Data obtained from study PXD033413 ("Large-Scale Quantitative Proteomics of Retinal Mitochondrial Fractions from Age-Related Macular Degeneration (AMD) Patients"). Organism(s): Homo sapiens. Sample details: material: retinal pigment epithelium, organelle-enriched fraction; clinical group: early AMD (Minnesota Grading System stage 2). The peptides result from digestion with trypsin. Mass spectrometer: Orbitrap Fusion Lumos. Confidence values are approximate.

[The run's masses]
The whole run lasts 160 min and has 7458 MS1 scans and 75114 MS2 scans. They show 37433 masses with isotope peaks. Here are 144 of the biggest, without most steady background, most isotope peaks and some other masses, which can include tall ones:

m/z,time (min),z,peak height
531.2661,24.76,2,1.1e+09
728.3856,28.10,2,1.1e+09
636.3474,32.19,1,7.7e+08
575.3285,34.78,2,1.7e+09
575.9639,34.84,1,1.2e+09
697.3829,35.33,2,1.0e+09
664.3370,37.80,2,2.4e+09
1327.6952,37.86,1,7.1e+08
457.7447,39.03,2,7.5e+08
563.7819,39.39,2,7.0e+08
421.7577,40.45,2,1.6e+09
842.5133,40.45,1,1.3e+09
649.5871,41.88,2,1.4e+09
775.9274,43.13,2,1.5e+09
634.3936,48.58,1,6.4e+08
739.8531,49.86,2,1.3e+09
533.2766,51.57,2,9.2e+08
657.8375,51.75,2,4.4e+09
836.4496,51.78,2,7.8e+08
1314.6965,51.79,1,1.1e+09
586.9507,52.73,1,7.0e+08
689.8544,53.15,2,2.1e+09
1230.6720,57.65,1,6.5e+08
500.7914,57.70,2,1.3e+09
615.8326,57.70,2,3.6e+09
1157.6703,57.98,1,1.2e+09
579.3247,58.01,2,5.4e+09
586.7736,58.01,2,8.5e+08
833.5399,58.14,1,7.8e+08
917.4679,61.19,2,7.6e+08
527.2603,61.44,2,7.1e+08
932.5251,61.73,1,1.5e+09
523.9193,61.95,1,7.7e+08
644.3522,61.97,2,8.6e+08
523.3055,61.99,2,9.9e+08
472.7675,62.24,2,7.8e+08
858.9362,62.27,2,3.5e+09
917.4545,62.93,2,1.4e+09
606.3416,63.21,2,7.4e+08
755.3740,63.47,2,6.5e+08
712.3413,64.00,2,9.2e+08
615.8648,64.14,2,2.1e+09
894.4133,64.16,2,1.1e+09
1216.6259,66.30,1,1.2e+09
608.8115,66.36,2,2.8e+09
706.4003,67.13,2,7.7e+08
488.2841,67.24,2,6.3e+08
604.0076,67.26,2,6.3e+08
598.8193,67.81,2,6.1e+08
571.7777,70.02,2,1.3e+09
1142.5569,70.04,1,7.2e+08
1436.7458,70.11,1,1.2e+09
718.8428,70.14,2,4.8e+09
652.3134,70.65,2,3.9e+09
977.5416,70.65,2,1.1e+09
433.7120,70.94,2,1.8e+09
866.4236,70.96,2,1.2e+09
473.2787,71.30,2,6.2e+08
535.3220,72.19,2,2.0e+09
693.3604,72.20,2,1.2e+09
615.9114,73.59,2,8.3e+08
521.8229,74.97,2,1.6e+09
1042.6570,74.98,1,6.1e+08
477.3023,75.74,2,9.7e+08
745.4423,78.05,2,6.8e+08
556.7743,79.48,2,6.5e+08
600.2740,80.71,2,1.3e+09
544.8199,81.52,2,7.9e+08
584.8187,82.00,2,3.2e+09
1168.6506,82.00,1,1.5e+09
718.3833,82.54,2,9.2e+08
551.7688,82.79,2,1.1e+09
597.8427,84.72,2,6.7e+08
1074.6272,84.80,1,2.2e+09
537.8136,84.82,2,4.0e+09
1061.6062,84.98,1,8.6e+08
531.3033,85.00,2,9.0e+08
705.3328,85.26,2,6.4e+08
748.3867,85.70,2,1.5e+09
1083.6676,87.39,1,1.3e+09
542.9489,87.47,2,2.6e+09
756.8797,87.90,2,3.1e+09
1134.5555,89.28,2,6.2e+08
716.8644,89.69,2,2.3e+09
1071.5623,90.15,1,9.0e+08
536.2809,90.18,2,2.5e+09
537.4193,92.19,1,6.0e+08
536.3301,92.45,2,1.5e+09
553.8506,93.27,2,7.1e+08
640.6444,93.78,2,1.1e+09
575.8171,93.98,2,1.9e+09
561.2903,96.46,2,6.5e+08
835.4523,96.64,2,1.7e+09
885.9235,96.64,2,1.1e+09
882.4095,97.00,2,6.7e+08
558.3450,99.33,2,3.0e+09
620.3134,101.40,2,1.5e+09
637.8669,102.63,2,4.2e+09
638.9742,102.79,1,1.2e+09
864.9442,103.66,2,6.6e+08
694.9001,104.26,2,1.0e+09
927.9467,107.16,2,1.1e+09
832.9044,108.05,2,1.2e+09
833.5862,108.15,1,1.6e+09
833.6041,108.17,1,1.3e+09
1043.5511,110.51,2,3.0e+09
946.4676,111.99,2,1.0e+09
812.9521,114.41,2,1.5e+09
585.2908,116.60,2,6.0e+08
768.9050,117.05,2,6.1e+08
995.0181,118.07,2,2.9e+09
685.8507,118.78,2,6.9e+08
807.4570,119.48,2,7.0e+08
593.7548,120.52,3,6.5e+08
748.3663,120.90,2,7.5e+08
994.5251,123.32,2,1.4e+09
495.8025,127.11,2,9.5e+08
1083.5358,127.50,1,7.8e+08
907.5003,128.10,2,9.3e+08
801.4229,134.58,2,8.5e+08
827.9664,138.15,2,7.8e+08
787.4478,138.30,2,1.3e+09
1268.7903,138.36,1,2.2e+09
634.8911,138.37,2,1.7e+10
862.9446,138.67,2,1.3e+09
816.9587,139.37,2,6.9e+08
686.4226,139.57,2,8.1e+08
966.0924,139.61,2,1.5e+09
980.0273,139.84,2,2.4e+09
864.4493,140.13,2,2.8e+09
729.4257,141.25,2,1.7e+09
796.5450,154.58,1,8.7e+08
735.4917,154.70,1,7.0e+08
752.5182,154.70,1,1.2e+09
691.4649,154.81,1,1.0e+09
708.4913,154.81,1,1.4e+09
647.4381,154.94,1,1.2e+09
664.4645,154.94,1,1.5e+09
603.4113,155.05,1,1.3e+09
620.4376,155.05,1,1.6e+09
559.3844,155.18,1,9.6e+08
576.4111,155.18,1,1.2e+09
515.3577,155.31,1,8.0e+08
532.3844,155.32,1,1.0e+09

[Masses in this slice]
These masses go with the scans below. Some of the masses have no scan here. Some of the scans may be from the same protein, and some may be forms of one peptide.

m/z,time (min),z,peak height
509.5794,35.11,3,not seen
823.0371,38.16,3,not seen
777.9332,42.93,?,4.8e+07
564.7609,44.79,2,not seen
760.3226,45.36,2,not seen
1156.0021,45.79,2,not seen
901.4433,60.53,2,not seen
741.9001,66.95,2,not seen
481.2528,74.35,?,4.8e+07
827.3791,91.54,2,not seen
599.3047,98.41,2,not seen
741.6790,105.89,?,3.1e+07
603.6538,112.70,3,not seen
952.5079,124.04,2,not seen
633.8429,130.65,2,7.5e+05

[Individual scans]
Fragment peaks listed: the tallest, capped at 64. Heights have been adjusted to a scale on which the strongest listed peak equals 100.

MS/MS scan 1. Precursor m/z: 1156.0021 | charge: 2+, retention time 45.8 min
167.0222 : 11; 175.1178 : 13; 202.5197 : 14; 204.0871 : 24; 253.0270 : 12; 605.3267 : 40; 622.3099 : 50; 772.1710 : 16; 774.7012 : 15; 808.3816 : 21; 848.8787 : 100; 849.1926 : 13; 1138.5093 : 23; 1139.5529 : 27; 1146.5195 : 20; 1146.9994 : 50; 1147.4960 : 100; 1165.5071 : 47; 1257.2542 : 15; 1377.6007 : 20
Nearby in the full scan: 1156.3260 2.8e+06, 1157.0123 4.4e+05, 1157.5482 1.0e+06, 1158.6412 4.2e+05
Hits:
1. QEEIDYRPDGGAGDADFHYR (90%)
Source protein: Chloride channel CLIC-like protein 1 (CLCC1, Q96S66)
Fragment ions: 175.1178 [y1] | 622.3099 [y4] | 808.3816 [y6] | 848.8787 [y15 2+] | 1146.5195 [b9] | 1146.9994 [parent-H2O 2+] | 1147.4960 [parent-NH3 2+] | 1165.5071 [y11] | 1377.6007 [y13]

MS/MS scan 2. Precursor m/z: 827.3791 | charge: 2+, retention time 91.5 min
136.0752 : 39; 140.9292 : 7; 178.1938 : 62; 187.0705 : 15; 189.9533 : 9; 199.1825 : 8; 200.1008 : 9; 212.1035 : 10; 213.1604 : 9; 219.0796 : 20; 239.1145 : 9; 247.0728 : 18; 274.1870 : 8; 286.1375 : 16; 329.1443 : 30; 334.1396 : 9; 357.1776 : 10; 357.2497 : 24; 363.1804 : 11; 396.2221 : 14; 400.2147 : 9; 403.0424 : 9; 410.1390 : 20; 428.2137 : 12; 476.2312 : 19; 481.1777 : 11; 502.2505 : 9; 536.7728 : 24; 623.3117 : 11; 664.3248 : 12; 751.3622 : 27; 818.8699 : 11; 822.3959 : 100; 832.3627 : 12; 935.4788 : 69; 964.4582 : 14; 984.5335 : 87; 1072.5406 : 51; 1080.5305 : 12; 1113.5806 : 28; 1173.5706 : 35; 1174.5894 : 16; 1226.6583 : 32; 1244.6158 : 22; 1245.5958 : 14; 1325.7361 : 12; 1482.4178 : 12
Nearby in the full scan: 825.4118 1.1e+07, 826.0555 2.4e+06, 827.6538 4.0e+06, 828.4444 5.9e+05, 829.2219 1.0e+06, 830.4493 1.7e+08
Hits:
1. DMYATHLASGMLGMR (99%)
Source protein: Epididymis-specific alpha-mannosidase (MAN2B2, Q9Y2E5)
Fragment ions: 136.0752 [imm Y] | 219.0796 [a2] | 239.1145 [internal TH] | 247.0728 [b2] | 363.1804 [y3] | 410.1390 [b3] | 481.1777 [b4] | 536.7728 [y10 2+] | 664.3248 [y6] | 751.3622 [y7] | 818.8699 [parent-NH3 2+] | 822.3959 [y8] | 832.3627 [b7] | 935.4788 [y9] | 1072.5406 [y10] | 1173.5706 [y11] | 1244.6158 [y12]

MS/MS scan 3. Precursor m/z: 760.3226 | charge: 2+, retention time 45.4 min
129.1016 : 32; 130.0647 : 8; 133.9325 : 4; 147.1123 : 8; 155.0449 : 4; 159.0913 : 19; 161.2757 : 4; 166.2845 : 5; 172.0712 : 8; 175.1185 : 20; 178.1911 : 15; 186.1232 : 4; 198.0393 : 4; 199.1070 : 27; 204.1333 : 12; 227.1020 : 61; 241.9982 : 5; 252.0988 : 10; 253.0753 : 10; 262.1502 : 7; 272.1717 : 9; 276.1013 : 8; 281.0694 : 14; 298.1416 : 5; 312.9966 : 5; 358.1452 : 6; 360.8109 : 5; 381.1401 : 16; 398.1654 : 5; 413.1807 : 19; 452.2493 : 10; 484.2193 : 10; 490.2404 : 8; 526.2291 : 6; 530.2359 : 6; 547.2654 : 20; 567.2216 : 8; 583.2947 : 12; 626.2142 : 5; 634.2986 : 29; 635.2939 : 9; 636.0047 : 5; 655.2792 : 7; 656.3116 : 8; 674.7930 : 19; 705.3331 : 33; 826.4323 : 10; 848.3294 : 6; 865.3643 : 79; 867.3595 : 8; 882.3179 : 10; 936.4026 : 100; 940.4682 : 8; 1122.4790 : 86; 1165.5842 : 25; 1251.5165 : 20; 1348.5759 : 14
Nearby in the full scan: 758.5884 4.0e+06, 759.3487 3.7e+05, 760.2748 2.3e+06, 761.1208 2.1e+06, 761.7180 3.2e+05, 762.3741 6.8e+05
Hits:
1. GNPEWAC(cam)ASGPMSR (99%)
Source protein: Semaphorin-4A (SEMA4A, Q9H3S1)
Fragment ions: 155.0449 [b2-NH3] | 159.0913 [imm W] | 172.0712 [b2] | 175.1185 [y1] | 199.1070 [internal PE-CO] | 227.1020 [internal PE] | 252.0988 [b3-NH3] | 262.1502 [y2] | 381.1401 [b4-NH3] | 398.1654 [b4] | 413.1807 [internal PEW] | 484.2193 [internal PEWA] | 490.2404 [y4] | 530.2359 [y5-NH3] | 547.2654 [y5] | 567.2216 [b5-NH3] | 634.2986 [y6] | 655.2792 [b6] | 674.7930 [y12 2+] | 705.3331 [y7] | 848.3294 [y8-NH3] | 865.3643 [y8] | 936.4026 [y9] | 1122.4790 [y10] | 1251.5165 [y11] | 1348.5759 [y12]

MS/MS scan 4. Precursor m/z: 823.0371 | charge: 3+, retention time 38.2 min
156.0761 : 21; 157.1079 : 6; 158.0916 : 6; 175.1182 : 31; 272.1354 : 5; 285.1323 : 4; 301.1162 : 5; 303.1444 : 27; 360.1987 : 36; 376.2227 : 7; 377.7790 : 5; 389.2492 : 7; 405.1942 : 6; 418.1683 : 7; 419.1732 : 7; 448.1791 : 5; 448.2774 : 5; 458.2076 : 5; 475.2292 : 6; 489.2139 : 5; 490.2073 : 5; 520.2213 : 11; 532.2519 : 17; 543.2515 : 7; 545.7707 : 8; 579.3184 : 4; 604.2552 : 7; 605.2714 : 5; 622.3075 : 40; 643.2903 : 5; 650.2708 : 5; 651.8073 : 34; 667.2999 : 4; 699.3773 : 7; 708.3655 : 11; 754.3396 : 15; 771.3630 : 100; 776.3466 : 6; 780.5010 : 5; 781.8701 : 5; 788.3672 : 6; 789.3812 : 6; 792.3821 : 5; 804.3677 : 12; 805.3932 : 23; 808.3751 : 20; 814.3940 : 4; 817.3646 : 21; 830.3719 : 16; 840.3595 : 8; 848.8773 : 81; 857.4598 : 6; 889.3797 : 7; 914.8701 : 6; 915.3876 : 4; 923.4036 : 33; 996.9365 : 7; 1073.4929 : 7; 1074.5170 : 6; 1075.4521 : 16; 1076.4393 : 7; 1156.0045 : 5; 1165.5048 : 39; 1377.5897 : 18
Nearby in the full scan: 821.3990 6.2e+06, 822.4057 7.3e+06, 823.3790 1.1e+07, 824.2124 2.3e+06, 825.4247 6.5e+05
Relative to scan 1, this peptide measures about 156.10 Da heavier. The peaks in common include scan 1's y1, y4, y6, y11, y13 and y15 2+.
Hits:
1. RQEEIDYRPDGGAGDADFHYR (99%)
Source protein: Chloride channel CLIC-like protein 1 (CLCC1, Q96S66)
Fragment ions: 157.1079 [y1-H2O] | 158.0916 [y1-NH3] | 175.1182 [y1] | 285.1323 [internal FH] | 301.1162 [internal DGGA] | 303.1444 [y4-NH3 2+] | 532.2519 [internal DYRP] | 543.2515 [b4] | 545.7707 [b8 2+] | 622.3075 [y4] | 643.2903 [b10-NH3 2+] | 651.8073 [b10 2+] | 754.3396 [b6-NH3] | 771.3630 [b6] | 808.3751 [y6] | 817.3646 [parent-NH3 3+] | 830.3719 [b15 2+] | 840.3595 [y15-NH3 2+] | 848.8773 [y15 2+] | 923.4036 [y7] | 996.9365 [b18 2+] | 1073.4929 [b8-NH3] | 1156.0045 [y20 2+] | 1165.5048 [y11] | 1377.5897 [y13]

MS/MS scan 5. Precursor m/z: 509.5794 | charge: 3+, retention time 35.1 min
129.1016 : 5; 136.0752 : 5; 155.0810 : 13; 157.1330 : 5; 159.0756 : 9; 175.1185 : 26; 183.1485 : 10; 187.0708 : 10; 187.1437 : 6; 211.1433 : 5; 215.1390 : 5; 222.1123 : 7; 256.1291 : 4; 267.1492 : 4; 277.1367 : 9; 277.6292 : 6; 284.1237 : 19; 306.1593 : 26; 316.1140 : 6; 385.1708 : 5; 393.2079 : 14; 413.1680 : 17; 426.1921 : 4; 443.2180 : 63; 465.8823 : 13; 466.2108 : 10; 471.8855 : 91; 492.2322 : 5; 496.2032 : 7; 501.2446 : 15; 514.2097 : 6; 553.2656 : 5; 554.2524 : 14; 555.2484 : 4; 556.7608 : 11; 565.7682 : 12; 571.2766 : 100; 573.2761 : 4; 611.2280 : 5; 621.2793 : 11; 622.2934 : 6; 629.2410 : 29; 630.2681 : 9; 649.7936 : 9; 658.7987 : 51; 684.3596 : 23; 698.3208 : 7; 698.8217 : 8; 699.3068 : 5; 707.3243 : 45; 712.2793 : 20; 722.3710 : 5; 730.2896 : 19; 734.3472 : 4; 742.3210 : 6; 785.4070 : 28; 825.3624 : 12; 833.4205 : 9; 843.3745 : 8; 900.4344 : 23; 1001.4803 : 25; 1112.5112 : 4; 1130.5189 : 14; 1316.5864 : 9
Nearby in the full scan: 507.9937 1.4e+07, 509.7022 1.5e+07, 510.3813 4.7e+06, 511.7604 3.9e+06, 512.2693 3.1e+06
Hits:
1. IPGEETDTIQHMR (99%)
Source protein: Carnitine O-palmitoyltransferase 1, liver isoform (CPT1A, P50416)
Fragment ions: 155.0810 [internal PG] | 159.0756 [internal GE-CO] | 175.1185 [y1] | 183.1485 [a2] | 187.0708 [internal GE] | 187.1437 [internal TI-CO] | 211.1433 [b2] | 215.1390 [internal TI] | 222.1123 [y3 2+] | 277.6292 [y4-NH3 2+] | 284.1237 [internal PGE] | 306.1593 [y2] | 316.1140 [internal GEE] | 393.2079 [y6 2+] | 413.1680 [internal PGEE] | 426.1921 [y3-NH3] | 443.2180 [y3] | 471.8855 [y12 3+] | 501.2446 [y8 2+] | 514.2097 [internal PGEET] | 553.2656 [y4-H2O] | 554.2524 [y4-NH3] | 556.7608 [y9-H2O 2+] | 565.7682 [y9 2+] | 571.2766 [y4] | 621.2793 [y10-H2O 2+] | 629.2410 [internal PGEETD] | 649.7936 [y11-H2O 2+] | 658.7987 [y11 2+] | 684.3596 [y5] | 698.3208 [y12-H2O 2+] | 698.8217 [y12-H2O 2+ isotope] | 707.3243 [y12 2+] | 742.3210 [b7] | 785.4070 [y6] | 825.3624 [b8-H2O] | 843.3745 [b8] | 900.4344 [y7] | 1001.4803 [y8] | 1112.5112 [y9-H2O] | 1130.5189 [y9] | 1316.5864 [y11]

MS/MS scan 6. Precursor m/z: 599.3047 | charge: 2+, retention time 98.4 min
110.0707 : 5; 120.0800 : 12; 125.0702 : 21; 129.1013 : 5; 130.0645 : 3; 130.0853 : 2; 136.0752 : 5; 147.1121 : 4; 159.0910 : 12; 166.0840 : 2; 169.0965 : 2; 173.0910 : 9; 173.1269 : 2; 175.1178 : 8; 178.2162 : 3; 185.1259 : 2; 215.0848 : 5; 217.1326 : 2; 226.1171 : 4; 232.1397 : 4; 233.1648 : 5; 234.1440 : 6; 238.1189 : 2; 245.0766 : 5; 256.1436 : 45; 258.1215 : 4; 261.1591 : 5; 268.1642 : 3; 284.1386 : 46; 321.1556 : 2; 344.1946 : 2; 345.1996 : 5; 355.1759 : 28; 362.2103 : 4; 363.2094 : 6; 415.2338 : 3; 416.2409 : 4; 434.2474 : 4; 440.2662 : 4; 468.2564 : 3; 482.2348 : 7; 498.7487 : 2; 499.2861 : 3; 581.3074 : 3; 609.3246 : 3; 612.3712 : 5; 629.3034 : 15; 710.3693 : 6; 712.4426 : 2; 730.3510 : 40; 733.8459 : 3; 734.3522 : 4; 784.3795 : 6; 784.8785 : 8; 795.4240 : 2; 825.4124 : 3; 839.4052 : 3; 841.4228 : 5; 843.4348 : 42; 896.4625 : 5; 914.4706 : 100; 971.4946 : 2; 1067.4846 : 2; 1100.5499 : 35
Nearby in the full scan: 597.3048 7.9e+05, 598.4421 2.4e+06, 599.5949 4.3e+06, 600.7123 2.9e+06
Hits:
1. PWALTFSYGR (99%)
Source protein: Fructose-bisphosphate aldolase A (ALDOA, P04075) (or a close relative)
Fragment ions: 120.0800 [imm F] | 136.0752 [imm Y] | 159.0910 [imm W] | 175.1178 [y1] | 232.1397 [y2] | 256.1436 [a2] | 258.1215 [internal WA] | 284.1386 [b2] | 355.1759 [b3] | 440.2662 [a4] | 468.2564 [b4] | 482.2348 [y4] | 629.3034 [y5] | 730.3510 [y6] | 843.4348 [y7] | 896.4625 [y8-H2O] | 914.4706 [y8] | 1100.5499 [y9]

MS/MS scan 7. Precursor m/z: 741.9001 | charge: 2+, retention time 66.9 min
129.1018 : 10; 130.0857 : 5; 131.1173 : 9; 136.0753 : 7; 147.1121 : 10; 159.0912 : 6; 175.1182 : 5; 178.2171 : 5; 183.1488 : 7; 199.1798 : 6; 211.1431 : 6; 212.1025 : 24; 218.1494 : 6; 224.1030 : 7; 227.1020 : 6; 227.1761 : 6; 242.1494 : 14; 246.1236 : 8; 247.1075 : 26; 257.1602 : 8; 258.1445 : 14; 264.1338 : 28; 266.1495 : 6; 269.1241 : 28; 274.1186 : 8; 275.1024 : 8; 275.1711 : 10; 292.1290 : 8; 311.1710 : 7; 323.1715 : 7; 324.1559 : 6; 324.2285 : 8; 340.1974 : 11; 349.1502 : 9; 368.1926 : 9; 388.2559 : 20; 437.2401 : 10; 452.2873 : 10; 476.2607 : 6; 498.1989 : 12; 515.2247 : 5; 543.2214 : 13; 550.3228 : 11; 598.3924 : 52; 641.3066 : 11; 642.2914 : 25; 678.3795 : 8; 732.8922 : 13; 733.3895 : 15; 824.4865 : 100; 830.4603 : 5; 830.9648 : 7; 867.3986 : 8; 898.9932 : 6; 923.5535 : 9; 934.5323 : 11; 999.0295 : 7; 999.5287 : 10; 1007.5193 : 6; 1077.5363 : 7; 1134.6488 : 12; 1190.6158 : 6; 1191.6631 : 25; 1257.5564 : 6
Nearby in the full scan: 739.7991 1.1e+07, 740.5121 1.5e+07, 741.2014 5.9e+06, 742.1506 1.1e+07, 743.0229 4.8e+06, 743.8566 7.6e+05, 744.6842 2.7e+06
Hits:
1. QYGPNVPEPILQK (99%)
Source protein: von Willebrand factor A domain-containing protein 8 (VWA8, A3KMH1)
Fragment ions: 129.1018 [y1-H2O] | 130.0857 [y1-NH3] | 136.0753 [imm Y] | 147.1121 [y1] | 183.1488 [internal PI-CO] | 199.1798 [internal IL-CO] | 211.1431 [internal PI] | 212.1025 [internal PN] | 227.1020 [internal PE] | 227.1761 [internal IL] | 242.1494 [internal LQ] | 257.1602 [y2-H2O] | 258.1445 [y2-NH3] | 264.1338 [a2] | 269.1241 [internal GPN] | 274.1186 [b2-H2O] | 275.1024 [b2-NH3] | 275.1711 [y2] | 292.1290 [b2] | 311.1710 [internal PNV] | 324.1559 [internal PEP] | 324.2285 [internal PIL] | 349.1502 [b3] | 368.1926 [internal GPNV] | 388.2559 [y3] | 437.2401 [internal PEPI] | 452.2873 [internal PILQ] | 543.2214 [b5-NH3] | 550.3228 [internal PEPIL] | 598.3924 [y5] | 641.3066 [b6-H2O] | 642.2914 [b6-NH3] | 678.3795 [internal PEPILQ] | 732.8922 [parent-H2O 2+] | 733.3895 [parent-NH3 2+] | 824.4865 [y7] | 867.3986 [b8-H2O] | 923.5535 [y8] | 1077.5363 [b10-H2O] | 1134.6488 [y10] | 1190.6158 [b11-H2O] | 1191.6631 [y11]

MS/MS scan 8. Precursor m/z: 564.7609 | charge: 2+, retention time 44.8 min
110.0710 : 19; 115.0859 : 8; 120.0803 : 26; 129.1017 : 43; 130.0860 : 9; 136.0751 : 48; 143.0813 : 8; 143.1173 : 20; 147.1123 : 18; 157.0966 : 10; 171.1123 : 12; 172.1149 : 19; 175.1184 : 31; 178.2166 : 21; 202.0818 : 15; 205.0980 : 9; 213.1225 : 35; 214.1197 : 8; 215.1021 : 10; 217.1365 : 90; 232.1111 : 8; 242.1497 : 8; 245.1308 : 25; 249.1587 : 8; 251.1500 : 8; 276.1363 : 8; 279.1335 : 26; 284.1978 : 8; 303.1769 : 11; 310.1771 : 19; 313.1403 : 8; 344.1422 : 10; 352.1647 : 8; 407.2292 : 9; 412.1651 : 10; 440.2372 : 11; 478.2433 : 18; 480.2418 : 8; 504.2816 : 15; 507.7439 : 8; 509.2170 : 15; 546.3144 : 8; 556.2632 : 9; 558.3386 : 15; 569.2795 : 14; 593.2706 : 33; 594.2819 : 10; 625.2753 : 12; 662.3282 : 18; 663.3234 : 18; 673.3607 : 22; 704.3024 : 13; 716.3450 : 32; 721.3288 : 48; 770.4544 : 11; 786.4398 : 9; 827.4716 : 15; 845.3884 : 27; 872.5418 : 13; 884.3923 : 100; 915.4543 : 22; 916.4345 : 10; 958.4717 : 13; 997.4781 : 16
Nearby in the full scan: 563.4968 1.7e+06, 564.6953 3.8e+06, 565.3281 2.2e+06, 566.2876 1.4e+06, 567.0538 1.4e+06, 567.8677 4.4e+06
Hits:
1. MLYQDMTAR (99%)
Source protein: von Willebrand factor A domain-containing protein 8 (VWA8, A3KMH1)
Fragment ions: 136.0751 [imm Y] | 175.1184 [y1] | 217.1365 [a2] | 245.1308 [b2] | 352.1647 [y6-H2O 2+] | 478.2433 [y4] | 593.2706 [y5] | 704.3024 [y6-NH3] | 721.3288 [y6] | 884.3923 [y7] | 997.4781 [y8]

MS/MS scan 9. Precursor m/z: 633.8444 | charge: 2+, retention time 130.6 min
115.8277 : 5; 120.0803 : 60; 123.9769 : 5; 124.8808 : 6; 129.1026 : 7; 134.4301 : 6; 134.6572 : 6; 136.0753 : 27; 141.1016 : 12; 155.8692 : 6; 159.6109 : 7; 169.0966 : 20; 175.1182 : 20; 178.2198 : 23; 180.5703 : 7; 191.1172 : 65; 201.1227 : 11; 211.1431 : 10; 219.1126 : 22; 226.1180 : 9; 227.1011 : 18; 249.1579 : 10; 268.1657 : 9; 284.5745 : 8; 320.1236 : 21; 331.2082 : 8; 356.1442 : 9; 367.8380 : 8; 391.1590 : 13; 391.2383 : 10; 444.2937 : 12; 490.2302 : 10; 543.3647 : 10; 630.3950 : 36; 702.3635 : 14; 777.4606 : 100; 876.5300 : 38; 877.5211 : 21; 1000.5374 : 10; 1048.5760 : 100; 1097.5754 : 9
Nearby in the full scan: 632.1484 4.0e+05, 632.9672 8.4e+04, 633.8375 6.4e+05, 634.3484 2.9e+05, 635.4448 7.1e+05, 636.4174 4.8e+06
Hits:
1. AFGDVFSVIGVR (99%)
Source protein: PRKCA-binding protein (PICK1, Q9NRD5)
Fragment ions: 120.0803 [imm F] | 175.1182 [y1] | 191.1172 [a2] | 219.1126 [b2] | 320.1236 [internal FGD] | 331.2082 [y3] | 391.1590 [b4] | 444.2937 [y4] | 490.2302 [b5] | 543.3647 [y5] | 630.3950 [y6] | 777.4606 [y7] | 876.5300 [y8] | 1048.5760 [y10]

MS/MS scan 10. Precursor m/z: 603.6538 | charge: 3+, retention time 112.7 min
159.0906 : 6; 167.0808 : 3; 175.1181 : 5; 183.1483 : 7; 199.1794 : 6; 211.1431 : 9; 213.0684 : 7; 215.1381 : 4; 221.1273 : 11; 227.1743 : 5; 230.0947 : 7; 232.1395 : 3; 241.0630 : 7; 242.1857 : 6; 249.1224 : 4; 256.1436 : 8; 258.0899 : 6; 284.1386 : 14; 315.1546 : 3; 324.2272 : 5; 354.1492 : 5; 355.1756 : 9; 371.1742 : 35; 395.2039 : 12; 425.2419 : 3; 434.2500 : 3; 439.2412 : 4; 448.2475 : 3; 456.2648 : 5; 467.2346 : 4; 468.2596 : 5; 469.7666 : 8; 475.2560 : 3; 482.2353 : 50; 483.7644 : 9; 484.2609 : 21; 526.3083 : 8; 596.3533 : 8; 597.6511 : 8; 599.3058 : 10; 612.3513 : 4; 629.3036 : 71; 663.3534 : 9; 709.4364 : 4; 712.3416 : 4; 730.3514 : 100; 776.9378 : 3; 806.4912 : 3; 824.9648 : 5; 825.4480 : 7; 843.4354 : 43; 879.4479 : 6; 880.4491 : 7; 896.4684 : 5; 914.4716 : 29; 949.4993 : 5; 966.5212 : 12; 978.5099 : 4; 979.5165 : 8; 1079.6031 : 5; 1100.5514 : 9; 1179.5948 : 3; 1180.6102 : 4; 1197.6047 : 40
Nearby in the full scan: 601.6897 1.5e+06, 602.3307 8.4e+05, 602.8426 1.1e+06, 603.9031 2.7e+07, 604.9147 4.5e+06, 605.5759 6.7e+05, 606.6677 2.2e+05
Against scan 6, the neutral mass is about 611.34 Da heavier. Recurring here: scan 6's y1, y2, y4, y5, y6, y7, y8 and y9. Moved by the same mass: that scan's b3 to 966.5212 (b8 here), b4 to 1079.6031 (b9 here).
Hits:
1. C(cam)PLLKPWALTFSYGR (99%)
Source protein: Fructose-bisphosphate aldolase A (ALDOA, P04075)
Fragment ions: 159.0906 [imm W] | 175.1181 [y1] | 183.1483 [internal PL-CO] | 199.1794 [internal LL-CO] | 211.1431 [internal PL] | 215.1381 [internal LT] | 221.1273 [internal TF-CO] | 227.1743 [internal LL] | 230.0947 [a2] | 232.1395 [y2] | 242.1857 [internal LK] | 249.1224 [internal TF] | 256.1436 [internal PW-CO] | 258.0899 [b2] | 284.1386 [internal PW] | 315.1546 [y5 2+] | 324.2272 [internal PLL] | 355.1756 [internal PWA] | 371.1742 [b3] | 395.2039 [y3] | 439.2412 [b7-H2O 2+] | 448.2475 [b7 2+] | 456.2648 [a4] | 468.2596 [internal PWAL] | 475.2560 [b8-NH3 2+] | 482.2353 [y4] | 483.7644 [b8 2+] | 484.2609 [b4] | 597.6511 [parent-H2O 3+] | 599.3058 [y10 2+] | 612.3513 [b5] | 629.3036 [y5] | 663.3534 [y11 2+] | 712.3416 [y6-H2O] | 730.3514 [y6] | 824.9648 [y14 2+] | 843.4354 [y7] | 896.4684 [y8-H2O] | 914.4716 [y8] | 949.4993 [b8-NH3] | 966.5212 [b8] | 1079.6031 [b9] | 1100.5514 [y9] | 1179.5948 [y10-H2O] | 1197.6047 [y10]

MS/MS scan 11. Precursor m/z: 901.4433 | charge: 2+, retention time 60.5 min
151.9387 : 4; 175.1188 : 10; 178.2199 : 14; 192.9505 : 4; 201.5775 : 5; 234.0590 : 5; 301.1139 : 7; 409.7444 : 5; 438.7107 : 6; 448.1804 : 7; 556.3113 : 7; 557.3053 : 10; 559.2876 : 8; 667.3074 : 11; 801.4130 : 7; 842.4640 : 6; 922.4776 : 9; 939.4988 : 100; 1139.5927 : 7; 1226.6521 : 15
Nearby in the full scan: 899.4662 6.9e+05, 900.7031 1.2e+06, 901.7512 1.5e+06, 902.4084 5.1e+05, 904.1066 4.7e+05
Hits:
1. DANFQSTVPGGPIGGQTR (90%)
Source protein: Surfeit locus protein 1 (SURF1, Q15526)
Fragment ions: 175.1188 [y1] | 301.1139 [b3] | 448.1804 [b4] | 922.4776 [y10-NH3] | 939.4988 [y10] | 1226.6521 [y13]

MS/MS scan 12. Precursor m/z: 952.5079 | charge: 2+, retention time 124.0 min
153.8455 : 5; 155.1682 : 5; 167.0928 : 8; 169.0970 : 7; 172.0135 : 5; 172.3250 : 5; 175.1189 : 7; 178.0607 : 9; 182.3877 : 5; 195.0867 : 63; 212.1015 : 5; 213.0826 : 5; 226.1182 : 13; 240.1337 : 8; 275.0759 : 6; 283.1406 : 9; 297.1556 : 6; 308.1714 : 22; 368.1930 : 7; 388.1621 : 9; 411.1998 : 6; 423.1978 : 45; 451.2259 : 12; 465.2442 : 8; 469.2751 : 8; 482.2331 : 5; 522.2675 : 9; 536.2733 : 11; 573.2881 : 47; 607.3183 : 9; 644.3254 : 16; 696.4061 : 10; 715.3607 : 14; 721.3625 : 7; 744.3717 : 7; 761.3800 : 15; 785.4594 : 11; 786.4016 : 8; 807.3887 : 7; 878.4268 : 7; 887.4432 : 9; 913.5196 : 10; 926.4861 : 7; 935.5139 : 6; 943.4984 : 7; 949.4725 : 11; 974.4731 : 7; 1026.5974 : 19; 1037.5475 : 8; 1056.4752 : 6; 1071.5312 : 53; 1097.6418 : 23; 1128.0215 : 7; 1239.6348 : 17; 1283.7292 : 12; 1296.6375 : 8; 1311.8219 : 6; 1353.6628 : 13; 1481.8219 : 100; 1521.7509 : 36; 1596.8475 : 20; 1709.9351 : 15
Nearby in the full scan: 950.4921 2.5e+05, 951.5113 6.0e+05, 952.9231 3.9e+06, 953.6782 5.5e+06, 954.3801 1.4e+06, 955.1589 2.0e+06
Hits:
1. GHLDPTWALQQLQQLR (99%)
Source protein: Epididymis-specific alpha-mannosidase (MAN2B2, Q9Y2E5)
Fragment ions: 167.0928 [a2] | 175.1189 [y1] | 195.0867 [b2] | 308.1714 [b3] | 423.1978 [b4] | 785.4594 [y6] | 913.5196 [y7] | 943.4984 [parent-H2O 2+] | 1026.5974 [y8] | 1097.6418 [y9] | 1283.7292 [y10] | 1481.8219 [y12] | 1596.8475 [y13] | 1709.9351 [y14]

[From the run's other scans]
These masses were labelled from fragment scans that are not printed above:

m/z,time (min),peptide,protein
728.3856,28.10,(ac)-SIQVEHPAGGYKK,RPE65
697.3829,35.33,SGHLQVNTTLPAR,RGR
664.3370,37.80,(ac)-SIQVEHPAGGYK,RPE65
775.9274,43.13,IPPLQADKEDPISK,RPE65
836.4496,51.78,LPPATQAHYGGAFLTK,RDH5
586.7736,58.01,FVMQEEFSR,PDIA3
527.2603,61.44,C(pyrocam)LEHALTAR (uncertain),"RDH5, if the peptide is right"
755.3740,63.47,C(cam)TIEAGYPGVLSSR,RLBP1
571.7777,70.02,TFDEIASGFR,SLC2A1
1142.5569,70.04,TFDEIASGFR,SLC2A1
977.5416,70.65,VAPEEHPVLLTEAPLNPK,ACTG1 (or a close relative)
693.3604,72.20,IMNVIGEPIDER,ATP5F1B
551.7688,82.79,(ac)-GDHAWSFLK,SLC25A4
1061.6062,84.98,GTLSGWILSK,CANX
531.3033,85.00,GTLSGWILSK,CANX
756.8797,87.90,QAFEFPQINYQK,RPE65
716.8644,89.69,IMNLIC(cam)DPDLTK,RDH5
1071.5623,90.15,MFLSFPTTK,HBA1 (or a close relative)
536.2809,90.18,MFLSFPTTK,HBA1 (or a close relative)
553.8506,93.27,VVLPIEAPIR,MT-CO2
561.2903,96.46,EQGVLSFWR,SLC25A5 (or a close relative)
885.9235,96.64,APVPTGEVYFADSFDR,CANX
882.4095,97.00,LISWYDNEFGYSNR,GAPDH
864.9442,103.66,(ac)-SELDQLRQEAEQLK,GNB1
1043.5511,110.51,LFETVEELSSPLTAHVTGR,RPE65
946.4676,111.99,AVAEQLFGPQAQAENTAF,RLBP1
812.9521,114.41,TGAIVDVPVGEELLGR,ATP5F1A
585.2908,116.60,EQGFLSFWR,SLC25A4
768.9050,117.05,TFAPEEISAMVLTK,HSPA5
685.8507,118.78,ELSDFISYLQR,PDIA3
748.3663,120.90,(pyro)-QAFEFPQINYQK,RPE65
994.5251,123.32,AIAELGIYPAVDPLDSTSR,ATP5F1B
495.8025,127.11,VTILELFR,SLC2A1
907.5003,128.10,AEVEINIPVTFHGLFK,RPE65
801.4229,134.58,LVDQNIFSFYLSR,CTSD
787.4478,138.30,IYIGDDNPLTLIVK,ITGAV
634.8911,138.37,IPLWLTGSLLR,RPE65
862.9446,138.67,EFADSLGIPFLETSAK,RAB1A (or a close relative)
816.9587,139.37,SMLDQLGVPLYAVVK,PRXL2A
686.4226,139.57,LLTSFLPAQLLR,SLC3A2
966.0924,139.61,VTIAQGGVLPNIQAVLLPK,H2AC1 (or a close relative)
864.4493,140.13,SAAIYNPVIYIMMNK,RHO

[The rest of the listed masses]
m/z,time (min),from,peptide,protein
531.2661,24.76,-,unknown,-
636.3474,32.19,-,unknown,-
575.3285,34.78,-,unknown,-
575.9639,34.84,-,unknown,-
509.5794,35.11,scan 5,IPGEETDTIQHMR,CPT1A
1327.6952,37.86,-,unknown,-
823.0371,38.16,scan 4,RQEEIDYRPDGGAGDADFHYR,CLCC1
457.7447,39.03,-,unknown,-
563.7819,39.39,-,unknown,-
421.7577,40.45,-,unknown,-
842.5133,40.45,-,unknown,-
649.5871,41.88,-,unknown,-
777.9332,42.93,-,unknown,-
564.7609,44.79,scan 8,MLYQDMTAR,VWA8
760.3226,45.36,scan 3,GNPEWAC(cam)ASGPMSR,SEMA4A
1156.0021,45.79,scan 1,QEEIDYRPDGGAGDADFHYR,CLCC1
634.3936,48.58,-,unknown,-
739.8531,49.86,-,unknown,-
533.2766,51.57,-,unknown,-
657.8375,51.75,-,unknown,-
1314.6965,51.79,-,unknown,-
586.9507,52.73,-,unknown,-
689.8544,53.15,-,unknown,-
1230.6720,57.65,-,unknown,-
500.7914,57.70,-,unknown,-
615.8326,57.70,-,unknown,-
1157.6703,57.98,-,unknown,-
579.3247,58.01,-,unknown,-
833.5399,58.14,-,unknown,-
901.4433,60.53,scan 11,DANFQSTVPGGPIGGQTR,SURF1
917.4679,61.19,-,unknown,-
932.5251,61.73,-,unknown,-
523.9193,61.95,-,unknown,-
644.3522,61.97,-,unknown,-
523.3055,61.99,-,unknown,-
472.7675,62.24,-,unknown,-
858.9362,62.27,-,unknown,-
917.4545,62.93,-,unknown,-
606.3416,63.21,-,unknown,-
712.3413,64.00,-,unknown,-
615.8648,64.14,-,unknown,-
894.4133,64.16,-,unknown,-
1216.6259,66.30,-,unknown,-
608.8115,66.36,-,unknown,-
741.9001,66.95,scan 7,QYGPNVPEPILQK,VWA8
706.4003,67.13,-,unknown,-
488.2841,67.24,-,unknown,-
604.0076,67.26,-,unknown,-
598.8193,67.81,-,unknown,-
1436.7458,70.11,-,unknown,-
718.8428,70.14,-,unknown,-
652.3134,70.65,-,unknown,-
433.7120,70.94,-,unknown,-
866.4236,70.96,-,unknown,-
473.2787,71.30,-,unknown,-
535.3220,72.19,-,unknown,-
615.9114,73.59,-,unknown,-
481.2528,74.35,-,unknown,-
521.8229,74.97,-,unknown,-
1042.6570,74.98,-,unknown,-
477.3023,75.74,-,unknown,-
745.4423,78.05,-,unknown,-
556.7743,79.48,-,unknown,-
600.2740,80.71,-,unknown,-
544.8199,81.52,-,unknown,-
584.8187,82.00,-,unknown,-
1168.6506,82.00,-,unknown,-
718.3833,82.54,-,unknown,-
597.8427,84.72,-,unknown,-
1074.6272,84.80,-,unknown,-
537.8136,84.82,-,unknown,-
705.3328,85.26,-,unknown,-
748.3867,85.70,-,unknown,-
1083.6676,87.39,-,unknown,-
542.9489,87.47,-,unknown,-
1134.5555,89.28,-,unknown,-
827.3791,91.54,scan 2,DMYATHLASGMLGMR,MAN2B2
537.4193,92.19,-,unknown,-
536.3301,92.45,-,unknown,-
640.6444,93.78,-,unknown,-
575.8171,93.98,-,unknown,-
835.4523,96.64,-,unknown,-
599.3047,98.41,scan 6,PWALTFSYGR,ALDOA (or a close relative)
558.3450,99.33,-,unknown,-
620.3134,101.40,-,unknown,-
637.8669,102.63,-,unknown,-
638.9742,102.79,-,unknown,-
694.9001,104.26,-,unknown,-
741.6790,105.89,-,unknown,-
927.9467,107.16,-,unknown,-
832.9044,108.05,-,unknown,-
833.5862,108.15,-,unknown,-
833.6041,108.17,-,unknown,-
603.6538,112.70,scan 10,C(cam)PLLKPWALTFSYGR,ALDOA
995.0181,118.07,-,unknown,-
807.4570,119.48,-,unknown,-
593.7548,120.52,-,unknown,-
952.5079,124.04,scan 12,GHLDPTWALQQLQQLR,MAN2B2
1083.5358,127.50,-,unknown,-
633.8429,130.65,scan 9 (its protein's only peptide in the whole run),AFGDVFSVIGVR,PICK1 (rests on one peptide)
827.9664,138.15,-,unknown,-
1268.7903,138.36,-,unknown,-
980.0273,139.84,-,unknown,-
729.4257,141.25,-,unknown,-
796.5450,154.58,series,"probably a PEG-type polymer or detergent, one of a series with steps of C2H4O",-
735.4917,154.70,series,"probably a PEG-type polymer or detergent, one of a series with steps of C2H4O",-
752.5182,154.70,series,"probably a PEG-type polymer or detergent, one of a series with steps of C2H4O",-
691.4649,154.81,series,"probably a PEG-type polymer or detergent, one of a series with steps of C2H4O",-
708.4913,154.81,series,"probably a PEG-type polymer or detergent, one of a series with steps of C2H4O",-
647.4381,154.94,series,"probably a PEG-type polymer or detergent, one of a series with steps of C2H4O",-
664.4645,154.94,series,"probably a PEG-type polymer or detergent, one of a series with steps of C2H4O",-
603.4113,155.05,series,"probably a PEG-type polymer or detergent, one of a series with steps of C2H4O",-
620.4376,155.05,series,"probably a PEG-type polymer or detergent, one of a series with steps of C2H4O",-
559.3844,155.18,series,"probably a PEG-type polymer or detergent, one of a series with steps of C2H4O",-
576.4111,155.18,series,"probably a PEG-type polymer or detergent, one of a series with steps of C2H4O",-
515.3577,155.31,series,"probably a PEG-type polymer or detergent, one of a series with steps of C2H4O",-
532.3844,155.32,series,"probably a PEG-type polymer or detergent, one of a series with steps of C2H4O",-

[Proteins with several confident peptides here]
- Scans 1 and 4: 2 peptides of Chloride channel CLIC-like protein 1 (CLCC1, Q96S66). These scans cover residues 381-401 of its 551 residues.
- Scans 2 and 12: 2 peptides of Epididymis-specific alpha-mannosidase (MAN2B2, Q9Y2E5). These scans cover residues 396-411 and 433-447 of its 1009 residues.
- Scans 6 and 10: 2 peptides of Fructose-bisphosphate aldolase A (ALDOA, P04075). These scans cover residues 290-304 of its 364 residues. 1 of the peptides could also come from a close relative.
- Scans 7 and 8: 2 peptides of von Willebrand factor A domain-containing protein 8 (VWA8, A3KMH1). These scans cover residues 472-480 and 942-954 of its 1905 residues.